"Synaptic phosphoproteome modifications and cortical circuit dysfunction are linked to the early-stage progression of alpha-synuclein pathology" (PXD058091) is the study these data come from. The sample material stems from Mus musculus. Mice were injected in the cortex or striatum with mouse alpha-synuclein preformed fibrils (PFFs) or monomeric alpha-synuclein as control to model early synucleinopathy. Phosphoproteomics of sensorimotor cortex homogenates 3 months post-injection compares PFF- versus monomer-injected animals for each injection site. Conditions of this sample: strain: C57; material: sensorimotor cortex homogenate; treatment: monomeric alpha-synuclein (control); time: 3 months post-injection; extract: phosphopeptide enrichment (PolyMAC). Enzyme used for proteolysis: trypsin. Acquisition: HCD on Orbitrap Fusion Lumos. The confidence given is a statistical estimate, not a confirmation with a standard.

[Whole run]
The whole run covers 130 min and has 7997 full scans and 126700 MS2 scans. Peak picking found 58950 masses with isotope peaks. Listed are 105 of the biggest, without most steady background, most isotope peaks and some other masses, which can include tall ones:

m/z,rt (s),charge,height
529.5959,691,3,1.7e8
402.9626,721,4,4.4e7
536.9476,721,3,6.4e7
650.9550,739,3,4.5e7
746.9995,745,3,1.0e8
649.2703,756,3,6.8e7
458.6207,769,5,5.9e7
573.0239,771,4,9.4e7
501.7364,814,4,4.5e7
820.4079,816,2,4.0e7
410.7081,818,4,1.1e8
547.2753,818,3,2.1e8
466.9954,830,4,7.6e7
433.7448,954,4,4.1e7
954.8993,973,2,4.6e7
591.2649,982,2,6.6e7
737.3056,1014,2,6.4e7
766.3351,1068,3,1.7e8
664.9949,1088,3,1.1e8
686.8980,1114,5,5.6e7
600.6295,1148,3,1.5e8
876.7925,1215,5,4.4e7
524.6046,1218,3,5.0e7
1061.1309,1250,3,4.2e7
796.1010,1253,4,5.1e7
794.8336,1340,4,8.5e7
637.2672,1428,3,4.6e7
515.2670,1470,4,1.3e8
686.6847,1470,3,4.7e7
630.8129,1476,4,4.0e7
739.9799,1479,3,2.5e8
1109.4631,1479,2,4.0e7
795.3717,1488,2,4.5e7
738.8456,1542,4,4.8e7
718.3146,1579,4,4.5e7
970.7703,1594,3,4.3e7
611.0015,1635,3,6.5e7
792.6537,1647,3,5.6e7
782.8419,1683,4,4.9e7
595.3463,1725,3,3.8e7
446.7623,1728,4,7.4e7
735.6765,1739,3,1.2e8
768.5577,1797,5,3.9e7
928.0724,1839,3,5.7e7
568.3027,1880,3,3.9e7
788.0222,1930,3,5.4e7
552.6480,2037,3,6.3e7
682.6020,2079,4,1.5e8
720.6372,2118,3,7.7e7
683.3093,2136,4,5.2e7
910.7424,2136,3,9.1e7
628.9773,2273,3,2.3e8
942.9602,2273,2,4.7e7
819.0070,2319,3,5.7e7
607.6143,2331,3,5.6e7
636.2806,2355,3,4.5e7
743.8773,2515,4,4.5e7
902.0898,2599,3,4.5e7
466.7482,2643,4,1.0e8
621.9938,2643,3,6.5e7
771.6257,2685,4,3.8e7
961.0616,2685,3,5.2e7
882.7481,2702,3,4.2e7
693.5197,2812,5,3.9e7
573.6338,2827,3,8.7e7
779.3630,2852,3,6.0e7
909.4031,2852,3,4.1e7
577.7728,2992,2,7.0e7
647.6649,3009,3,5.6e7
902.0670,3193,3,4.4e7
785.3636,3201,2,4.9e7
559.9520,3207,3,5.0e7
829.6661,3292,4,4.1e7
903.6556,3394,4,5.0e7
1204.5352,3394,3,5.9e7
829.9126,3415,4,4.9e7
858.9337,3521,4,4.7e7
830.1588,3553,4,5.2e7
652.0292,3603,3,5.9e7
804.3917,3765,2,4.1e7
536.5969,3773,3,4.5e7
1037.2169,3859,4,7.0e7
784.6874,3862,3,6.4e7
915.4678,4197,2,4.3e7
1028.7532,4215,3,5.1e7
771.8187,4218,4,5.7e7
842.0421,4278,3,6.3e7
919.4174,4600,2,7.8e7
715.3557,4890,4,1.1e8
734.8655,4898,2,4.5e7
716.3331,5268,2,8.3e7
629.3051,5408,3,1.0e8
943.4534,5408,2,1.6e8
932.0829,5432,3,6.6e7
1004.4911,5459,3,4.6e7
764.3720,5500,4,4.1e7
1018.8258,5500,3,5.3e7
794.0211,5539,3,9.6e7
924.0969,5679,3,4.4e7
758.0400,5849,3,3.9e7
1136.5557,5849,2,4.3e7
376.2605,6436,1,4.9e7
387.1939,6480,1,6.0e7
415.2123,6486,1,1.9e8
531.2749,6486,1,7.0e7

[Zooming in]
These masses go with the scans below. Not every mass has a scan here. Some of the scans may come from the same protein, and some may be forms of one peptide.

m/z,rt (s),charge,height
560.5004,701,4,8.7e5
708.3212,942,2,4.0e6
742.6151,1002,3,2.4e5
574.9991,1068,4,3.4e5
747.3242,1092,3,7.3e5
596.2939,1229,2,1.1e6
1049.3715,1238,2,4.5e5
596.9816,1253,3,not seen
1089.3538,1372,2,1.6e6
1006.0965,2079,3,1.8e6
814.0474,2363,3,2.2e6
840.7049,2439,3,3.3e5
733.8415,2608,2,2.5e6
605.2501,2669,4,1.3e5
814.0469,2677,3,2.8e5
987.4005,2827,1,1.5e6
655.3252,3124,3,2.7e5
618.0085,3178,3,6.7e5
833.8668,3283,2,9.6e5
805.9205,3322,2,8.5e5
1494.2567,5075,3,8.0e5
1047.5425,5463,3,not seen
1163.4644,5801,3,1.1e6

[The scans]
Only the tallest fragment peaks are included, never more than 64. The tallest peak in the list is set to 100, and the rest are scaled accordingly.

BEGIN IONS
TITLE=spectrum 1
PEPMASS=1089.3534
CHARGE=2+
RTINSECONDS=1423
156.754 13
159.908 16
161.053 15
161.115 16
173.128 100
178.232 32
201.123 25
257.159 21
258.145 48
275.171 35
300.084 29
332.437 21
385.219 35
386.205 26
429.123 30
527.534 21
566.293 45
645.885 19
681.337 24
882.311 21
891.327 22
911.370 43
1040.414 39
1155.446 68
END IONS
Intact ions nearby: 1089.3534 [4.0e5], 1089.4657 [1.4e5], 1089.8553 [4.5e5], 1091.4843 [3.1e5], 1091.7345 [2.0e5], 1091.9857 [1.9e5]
Peptide call: SLDS[Phospho]DES[Phospho]EDEDDDYQQK [0.85]; something unlisted [0.15]
Marked peaks:
173.128	a2
201.123	b2
257.159	y2-H2O
258.145	y2-NH3
275.171	y2
385.219	y3-H2O
386.205	y3-NH3
566.293	y4
911.370	y7
1040.414	y8
1155.446	y9

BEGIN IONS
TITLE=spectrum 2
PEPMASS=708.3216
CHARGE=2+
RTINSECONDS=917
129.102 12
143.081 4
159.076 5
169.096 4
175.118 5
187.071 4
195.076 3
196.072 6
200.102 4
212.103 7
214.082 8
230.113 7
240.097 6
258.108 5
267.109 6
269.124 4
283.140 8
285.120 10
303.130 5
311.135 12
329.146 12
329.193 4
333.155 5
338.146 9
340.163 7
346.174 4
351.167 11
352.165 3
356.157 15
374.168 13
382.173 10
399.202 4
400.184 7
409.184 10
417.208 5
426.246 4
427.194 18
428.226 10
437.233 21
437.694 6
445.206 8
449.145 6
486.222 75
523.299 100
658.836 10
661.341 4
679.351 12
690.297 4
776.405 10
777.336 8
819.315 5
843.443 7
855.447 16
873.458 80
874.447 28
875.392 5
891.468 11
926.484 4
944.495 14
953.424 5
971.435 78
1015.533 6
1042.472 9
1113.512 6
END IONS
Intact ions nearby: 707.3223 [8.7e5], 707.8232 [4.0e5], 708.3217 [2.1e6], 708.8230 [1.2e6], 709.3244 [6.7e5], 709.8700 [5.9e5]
Peptide call: GSSAAAPPSS[Phospho]PPPGR [0.90]; GSSAAAPPS[Phospho]SPPPGR [0.05]
Marked peaks for the first candidate:
143.081	internal AA
159.076	internal SA
169.096	internal AP
175.118	y1
212.103	internal SAA-H2O
214.082	b3-H2O
230.113	internal SAA
285.120	b4-H2O
303.130	b4
329.193	y3
346.174	a5
356.157	b5-H2O
374.168	b5
417.208	a6
426.246	y4
427.194	b6-H2O
437.233	y9-H3PO4 2+
437.694	y8 2+
445.206	b6
449.145	internal PPSS[Phospho]
486.222	y9 2+
523.299	y5
679.351	y7-H3PO4
690.297	y6
776.405	y8-H3PO4
777.336	y7
873.458	y9-H3PO4
944.495	y10-H3PO4
953.424	y9-H2O
971.435	y9
1015.533	y11-H3PO4
1042.472	y10
1113.512	y11

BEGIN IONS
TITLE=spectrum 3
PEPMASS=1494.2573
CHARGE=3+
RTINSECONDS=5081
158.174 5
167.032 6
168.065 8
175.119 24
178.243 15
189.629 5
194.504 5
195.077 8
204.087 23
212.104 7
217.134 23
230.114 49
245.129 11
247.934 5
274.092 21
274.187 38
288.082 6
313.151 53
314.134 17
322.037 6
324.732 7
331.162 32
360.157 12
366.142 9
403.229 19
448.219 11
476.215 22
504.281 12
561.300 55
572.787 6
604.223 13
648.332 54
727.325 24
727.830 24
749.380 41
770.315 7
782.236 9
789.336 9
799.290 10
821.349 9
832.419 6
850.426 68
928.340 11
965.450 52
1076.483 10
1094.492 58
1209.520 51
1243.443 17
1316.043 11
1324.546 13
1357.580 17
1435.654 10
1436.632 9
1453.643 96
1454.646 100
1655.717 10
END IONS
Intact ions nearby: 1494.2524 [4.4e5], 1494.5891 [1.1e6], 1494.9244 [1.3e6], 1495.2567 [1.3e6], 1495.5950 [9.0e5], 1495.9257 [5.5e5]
Peptide call: TQTYPTDWS[Phospho]DDESNNPFSSTDANGDSNPFDEDTTSGTEVR as its M+1 isotope [0.25]; TQTYPT[Phospho]DWSDDESNNPFSSTDANGDSNPFDEDTTSGTEVR as its M+1 isotope [0.15]; TQTYPTDWSDDESNNPFSSTDANGDS[Phospho]NPFDEDTTSGTEVR as its M+1 isotope [0.15]; TQTYPTDWSDDES[Phospho]NNPFSSTDANGDSNPFDEDTTSGTEVR as its M+1 isotope [0.10]; something unlisted [0.35]
Marked peaks for the first candidate:
175.119	y1
212.104	b2-H2O
217.134	internal PF-CO
230.114	b2
245.129	internal PF
274.187	y2
313.151	b3-H2O
314.134	b3-NH3
331.162	b3
360.157	internal PFD
403.229	y3
476.215	b4-H2O
504.281	y4
561.300	y5
604.223	internal PFDED
648.332	y6
727.325	y13 2+
727.830	y13 2+ 13C
749.380	y7
782.236	internal PTDWS[Phospho]D
789.336	b7-H2O
832.419	y8-H2O
850.426	y8
965.450	y9
1076.483	y10-H2O
1094.492	y10
1209.520	y11
1436.632	y13-NH3
1453.643	y13
1454.646	y13 13C

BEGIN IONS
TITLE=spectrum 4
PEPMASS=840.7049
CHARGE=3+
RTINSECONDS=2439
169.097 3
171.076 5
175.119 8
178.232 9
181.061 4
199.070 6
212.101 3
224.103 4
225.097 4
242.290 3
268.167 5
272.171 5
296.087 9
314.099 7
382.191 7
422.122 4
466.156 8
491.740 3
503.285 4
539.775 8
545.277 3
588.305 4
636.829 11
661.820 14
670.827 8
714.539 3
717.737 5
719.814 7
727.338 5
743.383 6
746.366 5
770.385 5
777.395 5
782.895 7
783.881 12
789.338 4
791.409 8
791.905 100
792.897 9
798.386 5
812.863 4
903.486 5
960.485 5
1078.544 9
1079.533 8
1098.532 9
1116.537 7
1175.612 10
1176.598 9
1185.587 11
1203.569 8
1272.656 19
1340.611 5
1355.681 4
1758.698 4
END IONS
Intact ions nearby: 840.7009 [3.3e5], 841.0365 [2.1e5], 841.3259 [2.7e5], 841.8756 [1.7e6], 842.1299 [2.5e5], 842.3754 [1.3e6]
Peptide call: [Acetyl]-SS[Phospho]DTSPAVVTT[Phospho]PPPPSMPHKER [0.35]; [Acetyl]-S[Phospho]SDTSPAVVTT[Phospho]PPPPSMPHKER [0.30]; [Acetyl]-SSDTS[Phospho]PAVVTT[Phospho]PPPPSMPHKER [0.15]; something unlisted [0.20]
Marked peaks for the first candidate:
175.119	y1
199.070	b2-H3PO4
268.167	internal PAV
314.099	b3-H3PO4
539.775	y9 2+
588.305	y10 2+
636.829	y11 2+
727.338	y12 2+
1078.544	y9
1175.612	y10
1272.656	y11
1355.681	y12-H3PO4

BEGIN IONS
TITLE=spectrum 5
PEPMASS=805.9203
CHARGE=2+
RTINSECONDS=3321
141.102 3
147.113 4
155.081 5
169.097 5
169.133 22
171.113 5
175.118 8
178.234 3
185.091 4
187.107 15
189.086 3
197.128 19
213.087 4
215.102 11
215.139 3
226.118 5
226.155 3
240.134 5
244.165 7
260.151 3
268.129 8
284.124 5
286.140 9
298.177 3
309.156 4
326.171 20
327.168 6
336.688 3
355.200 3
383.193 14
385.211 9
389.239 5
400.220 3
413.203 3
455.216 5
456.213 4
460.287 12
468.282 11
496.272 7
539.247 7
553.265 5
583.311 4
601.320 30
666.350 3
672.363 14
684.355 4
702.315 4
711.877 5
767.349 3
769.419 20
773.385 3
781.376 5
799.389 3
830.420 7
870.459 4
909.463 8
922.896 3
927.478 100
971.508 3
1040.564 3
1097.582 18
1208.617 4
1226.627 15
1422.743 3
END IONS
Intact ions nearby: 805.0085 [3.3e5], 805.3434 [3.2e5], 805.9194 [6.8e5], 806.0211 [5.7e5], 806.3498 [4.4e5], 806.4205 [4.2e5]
Peptide call: TSPVEGLPGTAPDLEK [0.99]
Marked peaks:
141.102	internal AP-CO
147.113	y1
155.081	internal PG
169.097	internal AP
169.133	internal PV-CO
171.113	internal GL
185.091	internal SP
189.086	b2
197.128	internal PV
213.087	internal PD
268.129	b3-H2O
284.124	internal APD
286.140	b3
326.171	internal PVE
327.168	internal PGTA
383.193	internal PVEG
385.211	b4
389.239	y3
413.203	internal SPVE
455.216	internal PDLE
496.272	internal PVEGL
539.247	internal PGTAPD
553.265	b6-H2O
583.311	y5-H2O
601.320	y5
666.350	b7-H2O
672.363	y6
684.355	b7
711.877	y14 2+
830.420	y8
909.463	y9-H2O
927.478	y9
1040.564	y10
1097.582	y11
1208.617	y12-H2O
1226.627	y12
1422.743	y14

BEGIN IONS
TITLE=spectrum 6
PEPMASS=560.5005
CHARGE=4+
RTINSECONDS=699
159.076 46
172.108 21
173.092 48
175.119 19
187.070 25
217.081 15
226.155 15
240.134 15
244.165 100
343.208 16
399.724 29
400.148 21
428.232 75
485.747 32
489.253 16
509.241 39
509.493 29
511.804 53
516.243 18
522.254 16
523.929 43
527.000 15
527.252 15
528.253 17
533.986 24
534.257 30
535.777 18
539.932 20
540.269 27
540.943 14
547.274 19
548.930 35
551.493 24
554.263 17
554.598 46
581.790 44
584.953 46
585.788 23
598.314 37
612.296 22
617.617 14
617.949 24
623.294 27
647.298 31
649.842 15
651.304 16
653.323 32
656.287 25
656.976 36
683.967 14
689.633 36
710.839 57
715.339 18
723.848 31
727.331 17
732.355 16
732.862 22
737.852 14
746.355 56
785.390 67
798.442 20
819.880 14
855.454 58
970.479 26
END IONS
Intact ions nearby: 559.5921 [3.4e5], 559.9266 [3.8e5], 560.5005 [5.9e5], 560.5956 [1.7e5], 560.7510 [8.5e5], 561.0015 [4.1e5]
Peptide call: ATTDNS[Phospho]PSSKAEDGPAKEEPK [0.80]; ATT[Phospho]DNSPSSKAEDGPAKEEPK [0.05]; something unlisted [0.15]
Marked peaks for the first candidate:
173.092	b2
226.155	y2-H2O
244.165	y2
399.724	y7 2+
428.232	y8 2+
485.747	y9 2+
523.929	y15 3+
585.788	y11 2+
617.617	y17 3+
617.949	y17 3+ 13C
649.842	y12 2+
689.633	y19 3+
785.390	y15 2+
798.442	y7
855.454	y8
970.479	y9

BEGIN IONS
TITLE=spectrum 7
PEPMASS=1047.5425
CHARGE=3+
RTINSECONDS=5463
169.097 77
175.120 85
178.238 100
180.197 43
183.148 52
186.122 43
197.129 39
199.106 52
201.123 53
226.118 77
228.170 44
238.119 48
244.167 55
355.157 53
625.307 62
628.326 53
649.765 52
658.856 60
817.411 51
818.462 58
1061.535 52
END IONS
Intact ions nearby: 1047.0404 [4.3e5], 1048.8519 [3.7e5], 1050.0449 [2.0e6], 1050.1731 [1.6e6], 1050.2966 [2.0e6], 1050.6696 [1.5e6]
Peptide call: no peptide assigned

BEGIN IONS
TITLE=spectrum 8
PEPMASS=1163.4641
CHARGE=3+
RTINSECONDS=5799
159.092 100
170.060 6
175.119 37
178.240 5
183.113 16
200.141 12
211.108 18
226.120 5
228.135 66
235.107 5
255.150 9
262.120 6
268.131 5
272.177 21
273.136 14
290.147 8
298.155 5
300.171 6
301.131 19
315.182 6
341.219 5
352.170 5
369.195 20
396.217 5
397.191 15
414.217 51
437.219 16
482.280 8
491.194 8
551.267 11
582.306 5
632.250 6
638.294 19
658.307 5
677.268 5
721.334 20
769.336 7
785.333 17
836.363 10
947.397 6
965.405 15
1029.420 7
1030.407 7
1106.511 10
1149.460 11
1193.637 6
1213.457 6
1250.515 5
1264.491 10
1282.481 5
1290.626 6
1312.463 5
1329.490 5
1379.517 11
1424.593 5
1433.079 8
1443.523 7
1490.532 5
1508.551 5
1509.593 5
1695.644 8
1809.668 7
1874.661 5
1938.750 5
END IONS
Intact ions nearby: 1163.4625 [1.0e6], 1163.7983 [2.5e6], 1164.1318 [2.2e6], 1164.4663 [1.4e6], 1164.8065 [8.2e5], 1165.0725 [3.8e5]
Peptide call: LNWLSVDFNNWKDWEDDS[Phospho]DEDM[Oxidation]SNFDR [0.90]
Marked peaks:
159.092	immonium W
175.119	y1
200.141	a2
211.108	b2-NH3
228.135	b2
262.120	internal FN
272.177	internal WL-CO
273.136	internal NW-CO
290.147	y2
300.171	internal WL
301.131	internal NW
315.182	internal WK
397.191	b3-NH3
414.217	b3
437.219	y3
491.194	internal DFNN
551.267	y4
638.294	y5
721.334	y6-CH4SO
785.333	y6
836.363	y7-CH4SO
965.405	y8-CH4SO
1029.420	y8
1213.457	y10-H3PO4
1379.517	y21-H2O 2+
1443.523	y12-H3PO4

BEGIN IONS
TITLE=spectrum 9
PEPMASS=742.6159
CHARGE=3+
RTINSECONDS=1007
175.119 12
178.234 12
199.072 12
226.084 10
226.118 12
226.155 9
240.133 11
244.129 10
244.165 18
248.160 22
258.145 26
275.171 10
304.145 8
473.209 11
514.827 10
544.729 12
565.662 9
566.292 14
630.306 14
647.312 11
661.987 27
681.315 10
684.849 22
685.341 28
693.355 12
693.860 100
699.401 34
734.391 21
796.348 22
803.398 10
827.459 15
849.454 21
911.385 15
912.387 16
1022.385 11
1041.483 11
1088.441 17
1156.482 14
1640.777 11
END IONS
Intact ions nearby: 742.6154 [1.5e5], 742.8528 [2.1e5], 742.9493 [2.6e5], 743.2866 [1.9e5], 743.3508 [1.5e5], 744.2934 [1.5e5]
Peptide call: KSLDSDES[Phospho]EDEDDDYQQK [0.35]; KSLDS[Phospho]DESEDEDDDYQQK [0.30]; KS[Phospho]LDSDESEDEDDDYQQK [0.25]
Marked peaks for the first candidate:
258.145	y2-NH3
275.171	y2
544.729	b10-H3PO4 2+
566.292	y4
681.315	y5
796.348	y6
1088.441	b10-H3PO4

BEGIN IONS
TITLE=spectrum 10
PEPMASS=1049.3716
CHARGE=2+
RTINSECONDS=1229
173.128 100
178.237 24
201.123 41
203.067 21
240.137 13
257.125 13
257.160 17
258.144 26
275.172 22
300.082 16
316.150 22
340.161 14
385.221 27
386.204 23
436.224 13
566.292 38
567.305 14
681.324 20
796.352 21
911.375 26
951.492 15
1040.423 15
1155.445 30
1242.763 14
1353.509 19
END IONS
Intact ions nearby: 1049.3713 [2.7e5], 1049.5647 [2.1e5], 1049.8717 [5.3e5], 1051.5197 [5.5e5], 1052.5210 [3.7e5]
Relative to scan 1, the neutral mass is about 79.96 Da lighter. Recurring here: scan 1's b2, y2, y4, y7, y8 and y9.
Peptide call: SLDSDES[Phospho]EDEDDDYQQK [0.90]; SLDS[Phospho]DESEDEDDDYQQK [0.05]
Marked peaks for the first candidate:
173.128	a2
201.123	b2
203.067	internal DS
257.125	internal QQ
257.160	y2-H2O
258.144	y2-NH3
275.172	y2
316.150	b3
385.221	y3-H2O
386.204	y3-NH3
566.292	y4
681.324	y5
796.352	y6
911.375	y7
1040.423	y8
1155.445	y9
1353.509	y11-H3PO4

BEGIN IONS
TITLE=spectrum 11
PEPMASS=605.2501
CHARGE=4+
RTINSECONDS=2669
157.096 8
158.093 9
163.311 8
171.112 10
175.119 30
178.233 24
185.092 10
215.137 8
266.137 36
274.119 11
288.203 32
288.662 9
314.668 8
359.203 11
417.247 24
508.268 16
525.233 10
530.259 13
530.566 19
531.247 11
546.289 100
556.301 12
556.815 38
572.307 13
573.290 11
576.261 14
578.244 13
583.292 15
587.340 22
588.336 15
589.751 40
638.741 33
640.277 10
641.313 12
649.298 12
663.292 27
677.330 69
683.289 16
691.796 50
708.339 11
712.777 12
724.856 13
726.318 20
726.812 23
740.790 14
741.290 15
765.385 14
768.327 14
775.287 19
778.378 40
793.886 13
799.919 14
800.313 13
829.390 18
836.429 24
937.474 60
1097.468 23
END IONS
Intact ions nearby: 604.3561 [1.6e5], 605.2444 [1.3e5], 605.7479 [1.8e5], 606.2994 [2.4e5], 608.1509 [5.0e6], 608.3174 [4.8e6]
Peptide call: NQRNES[Phospho]SHGGEFGC[Carbamidomethyl]TMEELR [0.45]; NQRNESS[Phospho]HGGEFGC[Carbamidomethyl]TMEELR [0.45]
Marked peaks for the first candidate:
158.093	y1-NH3
175.119	y1
288.203	y2
417.247	y3
525.233	b10-H3PO4 2+
546.289	y4
589.751	b11-H3PO4 2+
638.741	b11 2+
663.292	b12-H3PO4 2+
677.330	y5
691.796	b13-H3PO4 2+
740.790	b13 2+
741.290	b13 2+ 13C
778.378	y6

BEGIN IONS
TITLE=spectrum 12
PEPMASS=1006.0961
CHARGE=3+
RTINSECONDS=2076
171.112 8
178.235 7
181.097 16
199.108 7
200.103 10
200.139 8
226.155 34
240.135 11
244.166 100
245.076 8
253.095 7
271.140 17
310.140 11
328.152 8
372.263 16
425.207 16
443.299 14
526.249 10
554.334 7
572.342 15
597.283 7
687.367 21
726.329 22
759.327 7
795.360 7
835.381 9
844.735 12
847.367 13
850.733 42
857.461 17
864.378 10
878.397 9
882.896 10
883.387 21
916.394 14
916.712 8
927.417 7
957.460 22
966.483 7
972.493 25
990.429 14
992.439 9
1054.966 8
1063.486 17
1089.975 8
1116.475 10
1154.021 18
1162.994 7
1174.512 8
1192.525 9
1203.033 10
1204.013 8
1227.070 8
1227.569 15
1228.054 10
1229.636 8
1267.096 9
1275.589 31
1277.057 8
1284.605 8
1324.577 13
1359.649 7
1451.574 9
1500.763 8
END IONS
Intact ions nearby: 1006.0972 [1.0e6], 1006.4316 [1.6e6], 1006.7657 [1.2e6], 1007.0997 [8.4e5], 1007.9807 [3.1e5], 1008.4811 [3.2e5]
Peptide call: AAQPPTETAES[Phospho]S[Phospho]QAEEEKDAVDEAKPK [0.40]; AAQPPT[Phospho]ETAESS[Phospho]QAEEEKDAVDEAKPK [0.20]; AAQPPTET[Phospho]AESS[Phospho]QAEEEKDAVDEAKPK [0.20]; AAQPPTET[Phospho]AES[Phospho]SQAEEEKDAVDEAKPK [0.05]; something unlisted [0.15]
Marked peaks for the first candidate:
226.155	y2-H2O
244.166	y2
271.140	b3
310.140	internal PTE-H2O
328.152	internal PTE
372.263	y3
425.207	internal PPTE
443.299	y4
526.249	internal PPTET
554.334	y5-H2O
572.342	y5
687.367	y6
857.461	y8
927.417	y16 2+
972.493	y9
1116.475	b21-H3PO4 2+
1229.636	y11
1324.577	y24-H3PO4 2+

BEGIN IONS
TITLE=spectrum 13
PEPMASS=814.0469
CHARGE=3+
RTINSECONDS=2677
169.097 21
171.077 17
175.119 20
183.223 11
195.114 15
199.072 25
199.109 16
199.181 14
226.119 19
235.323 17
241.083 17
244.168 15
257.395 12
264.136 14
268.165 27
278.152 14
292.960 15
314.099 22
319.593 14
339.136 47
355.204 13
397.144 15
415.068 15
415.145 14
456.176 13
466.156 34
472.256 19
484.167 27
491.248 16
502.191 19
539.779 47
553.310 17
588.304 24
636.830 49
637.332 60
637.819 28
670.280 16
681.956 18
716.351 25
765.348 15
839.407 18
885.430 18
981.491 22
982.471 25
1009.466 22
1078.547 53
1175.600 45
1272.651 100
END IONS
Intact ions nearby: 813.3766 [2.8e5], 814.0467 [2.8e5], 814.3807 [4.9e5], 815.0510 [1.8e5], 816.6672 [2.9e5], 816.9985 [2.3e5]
Peptide call: [Acetyl]-S[Phospho]SDTSPAVVTTPPPPSMPHKER [0.40]; [Acetyl]-SS[Phospho]DTSPAVVTTPPPPSMPHKER [0.25]; [Acetyl]-SSDTS[Phospho]PAVVTTPPPPSMPHKER [0.10]; [Acetyl]-SSDTSPAVVTT[Phospho]PPPPSMPHKER [0.05]; something unlisted [0.20]
Marked peaks for the first candidate:
175.119	y1
199.072	b2-H3PO4
268.165	internal PAV
314.099	b3-H3PO4
415.145	b4-H3PO4
491.248	y8 2+
539.779	y9 2+
588.304	y10 2+
636.830	y11 2+
637.332	y11 2+ 13C
981.491	y8
1078.547	y9
1175.600	y10
1272.651	y11

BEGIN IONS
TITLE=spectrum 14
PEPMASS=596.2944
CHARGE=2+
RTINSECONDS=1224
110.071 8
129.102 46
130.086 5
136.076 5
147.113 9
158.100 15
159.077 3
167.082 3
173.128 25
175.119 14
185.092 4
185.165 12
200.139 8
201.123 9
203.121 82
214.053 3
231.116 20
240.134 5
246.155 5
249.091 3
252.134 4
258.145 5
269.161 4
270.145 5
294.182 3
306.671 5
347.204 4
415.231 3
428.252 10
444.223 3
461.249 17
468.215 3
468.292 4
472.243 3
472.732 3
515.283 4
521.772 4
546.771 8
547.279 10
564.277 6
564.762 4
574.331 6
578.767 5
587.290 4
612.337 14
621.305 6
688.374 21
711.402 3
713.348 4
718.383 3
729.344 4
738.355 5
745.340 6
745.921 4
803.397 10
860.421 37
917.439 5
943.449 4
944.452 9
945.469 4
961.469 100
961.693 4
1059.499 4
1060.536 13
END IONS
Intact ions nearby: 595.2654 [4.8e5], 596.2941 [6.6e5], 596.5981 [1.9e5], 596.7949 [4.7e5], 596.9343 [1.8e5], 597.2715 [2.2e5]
Peptide call: MVTGDNINTAR [0.99]
Marked peaks:
159.077	internal TG
173.128	internal VT-CO
175.119	y1
201.123	internal VT
203.121	a2
231.116	b2
240.134	internal VTG-H2O
246.155	y2
258.145	internal VTG
347.204	y3
444.223	y4-NH3
461.249	y4
521.772	y10-H2O 2+
574.331	y5
587.290	precursor-H2O 2+
688.374	y6
803.397	y7
860.421	y8
961.469	y9
1060.536	y10

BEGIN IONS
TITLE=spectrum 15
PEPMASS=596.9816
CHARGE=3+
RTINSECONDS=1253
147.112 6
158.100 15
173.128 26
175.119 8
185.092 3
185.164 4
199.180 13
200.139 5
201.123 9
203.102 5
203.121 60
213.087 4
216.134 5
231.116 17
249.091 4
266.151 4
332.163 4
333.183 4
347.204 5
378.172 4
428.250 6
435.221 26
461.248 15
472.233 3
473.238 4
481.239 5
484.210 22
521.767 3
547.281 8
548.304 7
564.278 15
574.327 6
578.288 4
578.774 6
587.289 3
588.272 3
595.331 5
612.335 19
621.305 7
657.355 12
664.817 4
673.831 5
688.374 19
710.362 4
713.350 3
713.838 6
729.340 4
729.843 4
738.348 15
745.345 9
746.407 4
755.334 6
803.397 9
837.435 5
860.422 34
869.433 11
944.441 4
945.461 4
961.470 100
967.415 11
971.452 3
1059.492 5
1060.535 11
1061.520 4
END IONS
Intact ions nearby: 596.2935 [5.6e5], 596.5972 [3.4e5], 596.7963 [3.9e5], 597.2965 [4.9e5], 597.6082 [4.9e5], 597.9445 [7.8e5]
Against scan 14, this peptide measures about 597.35 Da heavier. The peaks in common include that scan's y3, y4, y5, y6, y7, y8, y9 and y10.
Peptide call: AGITVRMVTGDNINTAR [0.90]
Marked peaks:
175.119	y1
332.163	internal MVT
347.204	y3
461.248	y4
472.233	y9-H2O 2+
481.239	y9 2+
521.767	y10-H2O 2+
574.327	y5
587.289	y11-H2O 2+
688.374	y6
803.397	y7
860.422	y8
944.441	y9-NH3
961.470	y9
1060.535	y10

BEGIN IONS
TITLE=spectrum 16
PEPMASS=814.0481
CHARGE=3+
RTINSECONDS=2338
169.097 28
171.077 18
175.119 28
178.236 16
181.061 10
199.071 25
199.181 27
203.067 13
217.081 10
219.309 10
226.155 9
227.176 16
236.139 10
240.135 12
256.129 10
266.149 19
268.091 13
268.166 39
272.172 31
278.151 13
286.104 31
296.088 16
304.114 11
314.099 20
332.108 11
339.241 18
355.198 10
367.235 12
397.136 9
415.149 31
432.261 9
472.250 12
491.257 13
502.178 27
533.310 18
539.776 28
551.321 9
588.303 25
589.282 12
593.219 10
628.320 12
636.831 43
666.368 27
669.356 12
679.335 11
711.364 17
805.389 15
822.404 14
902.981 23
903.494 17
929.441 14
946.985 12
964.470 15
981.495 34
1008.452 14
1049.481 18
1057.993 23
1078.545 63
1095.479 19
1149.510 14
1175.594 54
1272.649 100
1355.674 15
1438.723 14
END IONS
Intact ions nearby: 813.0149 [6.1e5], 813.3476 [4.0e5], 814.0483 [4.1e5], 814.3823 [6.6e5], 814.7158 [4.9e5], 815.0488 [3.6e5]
Peptide call: [Acetyl]-SSDTS[Phospho]PAVVTTPPPPSMPHKER [0.45]; [Acetyl]-SSDT[Phospho]SPAVVTTPPPPSMPHKER [0.20]; [Acetyl]-SSDTSPAVVTT[Phospho]PPPPSMPHKER [0.15]; [Acetyl]-SSDTSPAVVT[Phospho]TPPPPSMPHKER [0.05]
Marked peaks for the first candidate:
169.097	internal PA
175.119	y1
199.071	b2-H2O
203.067	internal SD
217.081	b2
268.166	internal PAV
304.114	a3
314.099	b3-H2O
332.108	b3
367.235	internal PAVV
415.149	b4-H2O
432.261	y3
502.178	b5-H3PO4
539.776	y9 2+
588.303	y10 2+
628.320	y11-NH3 2+
636.831	y11 2+
666.368	y5
964.470	y8-NH3
981.495	y8
1078.545	y9
1175.594	y10
1272.649	y11

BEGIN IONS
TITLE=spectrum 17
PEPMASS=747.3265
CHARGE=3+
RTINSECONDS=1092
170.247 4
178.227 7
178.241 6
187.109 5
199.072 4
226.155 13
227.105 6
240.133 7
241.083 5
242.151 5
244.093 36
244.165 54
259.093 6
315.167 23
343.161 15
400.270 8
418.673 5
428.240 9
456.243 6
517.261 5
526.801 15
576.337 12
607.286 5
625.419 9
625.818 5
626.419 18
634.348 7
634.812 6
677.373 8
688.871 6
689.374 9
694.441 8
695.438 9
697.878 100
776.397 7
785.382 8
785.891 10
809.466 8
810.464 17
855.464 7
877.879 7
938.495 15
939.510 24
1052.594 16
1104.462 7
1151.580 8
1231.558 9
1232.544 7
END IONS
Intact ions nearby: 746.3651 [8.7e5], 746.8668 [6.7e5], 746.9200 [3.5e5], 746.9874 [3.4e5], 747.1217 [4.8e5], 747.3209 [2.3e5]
Peptide call: AT[Phospho]TDN[Deamidated]SPSSKAEDGPAKEEPK [0.20]; ATTDNS[Phospho]PSSKAEDGPAKEEPK as its M+1 isotope [0.10]; something unlisted [0.70]
Marked peaks for the first candidate:
187.109	y3 2+
226.155	y2-H2O
244.165	y2
428.240	y8 2+
776.397	y15-H2O 2+
785.382	y15 2+
855.464	y8

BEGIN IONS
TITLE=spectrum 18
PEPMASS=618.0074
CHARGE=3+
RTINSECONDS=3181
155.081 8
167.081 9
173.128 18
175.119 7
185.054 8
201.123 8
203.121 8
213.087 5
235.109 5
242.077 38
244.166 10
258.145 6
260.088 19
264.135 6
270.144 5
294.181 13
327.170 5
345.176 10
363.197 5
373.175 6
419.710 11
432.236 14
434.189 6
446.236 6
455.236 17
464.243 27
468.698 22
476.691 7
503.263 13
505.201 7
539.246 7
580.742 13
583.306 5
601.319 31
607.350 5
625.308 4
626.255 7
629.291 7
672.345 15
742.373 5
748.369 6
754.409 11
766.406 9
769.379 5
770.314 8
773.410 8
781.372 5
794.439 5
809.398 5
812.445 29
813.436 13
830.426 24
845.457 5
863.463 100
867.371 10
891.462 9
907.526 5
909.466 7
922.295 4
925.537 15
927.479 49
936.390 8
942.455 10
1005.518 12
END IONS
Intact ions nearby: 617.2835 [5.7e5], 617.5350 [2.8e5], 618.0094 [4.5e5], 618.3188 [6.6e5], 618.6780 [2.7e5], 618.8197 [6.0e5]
Against scan 5, this peptide measures about 241.17 Da heavier. Shared peaks include scan 5's y5, y8 and y9. Moved by the same mass: scan 5's b7 to 925.537 (b9 here).
Peptide call: LKTSPVEGLPGTAPDLEK [0.90]
Marked peaks:
258.145	y2-H2O
270.144	internal TAP
455.236	y9-H2O 2+
464.243	y9 2+
539.246	internal PGTAPD
583.306	y5-H2O
601.319	y5
773.410	y7
794.439	b8-H2O
812.445	b8
830.426	y8
907.526	b9-H2O
909.466	y9-H2O
925.537	b9
927.479	y9

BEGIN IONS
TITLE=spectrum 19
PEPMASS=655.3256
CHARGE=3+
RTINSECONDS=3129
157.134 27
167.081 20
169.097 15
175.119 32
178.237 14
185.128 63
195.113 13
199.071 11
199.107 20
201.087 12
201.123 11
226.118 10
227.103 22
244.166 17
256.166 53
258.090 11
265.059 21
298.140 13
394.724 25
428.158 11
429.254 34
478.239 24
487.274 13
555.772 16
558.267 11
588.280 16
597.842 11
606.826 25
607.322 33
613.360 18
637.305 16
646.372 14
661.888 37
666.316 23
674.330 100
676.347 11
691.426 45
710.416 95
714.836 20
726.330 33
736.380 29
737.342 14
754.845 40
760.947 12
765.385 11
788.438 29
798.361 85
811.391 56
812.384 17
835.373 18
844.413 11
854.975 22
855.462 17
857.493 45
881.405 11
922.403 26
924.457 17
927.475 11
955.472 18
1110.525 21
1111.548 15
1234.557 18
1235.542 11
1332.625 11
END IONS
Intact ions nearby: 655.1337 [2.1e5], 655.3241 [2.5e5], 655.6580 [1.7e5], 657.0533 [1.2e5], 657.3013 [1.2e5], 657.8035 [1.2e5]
Peptide call: LAAISGPEDGEIHPEIC[Carbamidomethyl]R [0.99]
Marked peaks:
157.134	a2
175.119	y1
185.128	b2
256.166	b3
555.772	y9 2+
674.330	y5
726.330	y12 2+
754.845	y13 2+
798.361	y14 2+
811.391	y6

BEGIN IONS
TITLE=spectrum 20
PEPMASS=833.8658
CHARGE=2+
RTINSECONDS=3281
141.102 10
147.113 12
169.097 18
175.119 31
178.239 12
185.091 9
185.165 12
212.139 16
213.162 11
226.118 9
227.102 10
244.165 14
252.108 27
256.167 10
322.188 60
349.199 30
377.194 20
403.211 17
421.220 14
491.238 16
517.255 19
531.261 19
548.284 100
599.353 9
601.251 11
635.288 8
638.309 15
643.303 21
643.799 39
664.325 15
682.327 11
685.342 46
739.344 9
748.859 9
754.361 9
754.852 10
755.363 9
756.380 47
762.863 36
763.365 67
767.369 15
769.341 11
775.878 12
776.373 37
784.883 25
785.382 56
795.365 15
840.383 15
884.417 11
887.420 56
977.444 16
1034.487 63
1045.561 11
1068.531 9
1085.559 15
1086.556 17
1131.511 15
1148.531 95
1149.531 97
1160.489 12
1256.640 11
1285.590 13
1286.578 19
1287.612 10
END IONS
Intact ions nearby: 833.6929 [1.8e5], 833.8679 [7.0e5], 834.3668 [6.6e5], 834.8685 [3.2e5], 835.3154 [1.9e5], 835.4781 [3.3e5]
Peptide call: TS[Phospho]IHNFMAHPEFR [0.55]; T[Phospho]SIHNFMAHPEFR [0.45]
Marked peaks for the first candidate:
175.119	y1
227.102	internal PE
252.108	internal HN
322.188	y2
421.220	b4-H3PO4
531.261	y4-NH3
548.284	y4
643.303	y10 2+
682.327	b6-H3PO4
685.342	y5
756.380	y6
784.883	precursor-H3PO4 2+
884.417	b8-H3PO4
887.420	y7
1034.487	y8
1131.511	y9-NH3
1148.531	y9
1149.531	y9 13C
1285.590	y10

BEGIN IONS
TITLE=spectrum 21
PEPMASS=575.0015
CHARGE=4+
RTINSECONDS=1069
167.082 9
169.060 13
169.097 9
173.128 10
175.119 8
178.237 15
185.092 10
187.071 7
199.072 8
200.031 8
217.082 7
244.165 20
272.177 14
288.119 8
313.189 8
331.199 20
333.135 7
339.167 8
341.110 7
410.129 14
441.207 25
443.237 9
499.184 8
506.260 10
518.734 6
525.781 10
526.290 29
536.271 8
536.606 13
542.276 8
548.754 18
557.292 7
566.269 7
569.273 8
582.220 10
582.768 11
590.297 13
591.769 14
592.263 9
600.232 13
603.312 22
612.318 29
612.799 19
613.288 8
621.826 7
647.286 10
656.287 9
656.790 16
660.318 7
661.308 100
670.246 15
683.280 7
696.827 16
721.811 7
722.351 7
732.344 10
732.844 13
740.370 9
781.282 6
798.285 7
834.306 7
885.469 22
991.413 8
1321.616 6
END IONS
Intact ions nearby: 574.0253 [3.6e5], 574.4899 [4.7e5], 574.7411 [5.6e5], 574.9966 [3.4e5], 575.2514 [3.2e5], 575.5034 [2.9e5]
Peptide call: EGDGSATTDAAPATS[Phospho]PKAEEPSK [0.75]; EGDGSATTDAAPAT[Phospho]SPKAEEPSK [0.15]
Marked peaks for the first candidate:
169.060	b2-H2O
187.071	b2
288.119	internal TDA
313.189	y3-H2O
331.199	y3
341.110	b4-H2O
441.207	y12 3+
443.237	y8 2+
499.184	b6-H2O
600.232	b7-H2O
612.318	y12-H3PO4 2+
660.318	y6
661.308	y12 2+
696.827	y13 2+
732.344	y14 2+
732.844	y14 2+ 13C
834.306	b9
885.469	y8
1321.616	y12

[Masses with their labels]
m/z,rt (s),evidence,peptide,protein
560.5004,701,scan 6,ATTDNS[Phospho]PSSKAEDGPAKEEPK (site uncertain),Gap43
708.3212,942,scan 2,GSSAAAPPSS[Phospho]PPPGR (site uncertain),Stk32c
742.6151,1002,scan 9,KSLDSDES[Phospho]EDEDDDYQQK (site uncertain),Pdap1
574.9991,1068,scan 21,EGDGSATTDAAPATS[Phospho]PKAEEPSK (site uncertain),Gap43
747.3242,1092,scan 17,AT[Phospho]TDN[Deamidated]SPSSKAEDGPAKEEPK (only a guess),"Gap43, if the peptide is right"
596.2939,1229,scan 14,MVTGDNINTAR,Atp2b2 (or a close relative)
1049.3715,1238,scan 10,SLDSDES[Phospho]EDEDDDYQQK (site uncertain),Pdap1
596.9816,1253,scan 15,AGITVRMVTGDNINTAR,Atp2b2 (or a close relative)
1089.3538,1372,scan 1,SLDS[Phospho]DES[Phospho]EDEDDDYQQK,Pdap1
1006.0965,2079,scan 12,AAQPPTETAES[Phospho]S[Phospho]QAEEEKDAVDEAKPK (only a guess),"Gap43, if the peptide is right"
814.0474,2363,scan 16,[Acetyl]-SSDTS[Phospho]PAVVTTPPPPSMPHKER (site uncertain),Add3
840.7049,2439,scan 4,[Acetyl]-SS[Phospho]DTSPAVVTT[Phospho]PPPPSMPHKER (only a guess),"Add3, if the peptide is right"
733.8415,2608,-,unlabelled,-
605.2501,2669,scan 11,NQRNES[Phospho]SHGGEFGC[Carbamidomethyl]TMEELR (site uncertain),Atp2b2
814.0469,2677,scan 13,[Acetyl]-S[Phospho]SDTSPAVVTTPPPPSMPHKER (site uncertain),Add3
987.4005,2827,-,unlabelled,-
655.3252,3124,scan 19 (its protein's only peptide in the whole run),LAAISGPEDGEIHPEIC[Carbamidomethyl]R,Rgs7bp (rests on one peptide)
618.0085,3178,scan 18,LKTSPVEGLPGTAPDLEK,Atp2b2
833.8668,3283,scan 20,TS[Phospho]IHNFMAHPEFR (site uncertain),Atp2b2
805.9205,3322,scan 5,TSPVEGLPGTAPDLEK,Atp2b2
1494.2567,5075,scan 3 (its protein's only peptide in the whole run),TQTYPTDWS[Phospho]DDESNNPFSSTDANGDSNPFDEDTTSGTEVR as its M+1 isotope (only a guess),"Pacsin2, if the peptide is right (rests on one peptide)"
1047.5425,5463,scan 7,unlabelled,-
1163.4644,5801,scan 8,LNWLSVDFNNWKDWEDDS[Phospho]DEDM[Oxidation]SNFDR,Ptges3

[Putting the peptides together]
- Scans 1, 9 and 10: 2 peptides of 28 kDa heat- and acid-stable phosphoprotein (Pdap1, Q3UHX2). These scans cover residues 56-73 of its 181 residues.
- Scans 5, 11, 14, 15, 18 and 20: 6 peptides of Plasma membrane calcium-transporting ATPase 2 (Atp2b2, Q9R0K7). These scans cover residues 13-32, 60-77, 678-694 and 1117-1129 of its 1198 residues. 2 of the peptides could also come from a close relative.
- Scans 6 and 21: 2 peptides of Neuromodulin (Gap43, P06837). These scans cover residues 82-104 and 137-157 of its 227 residues. Scans 12 and 17 may belong here too.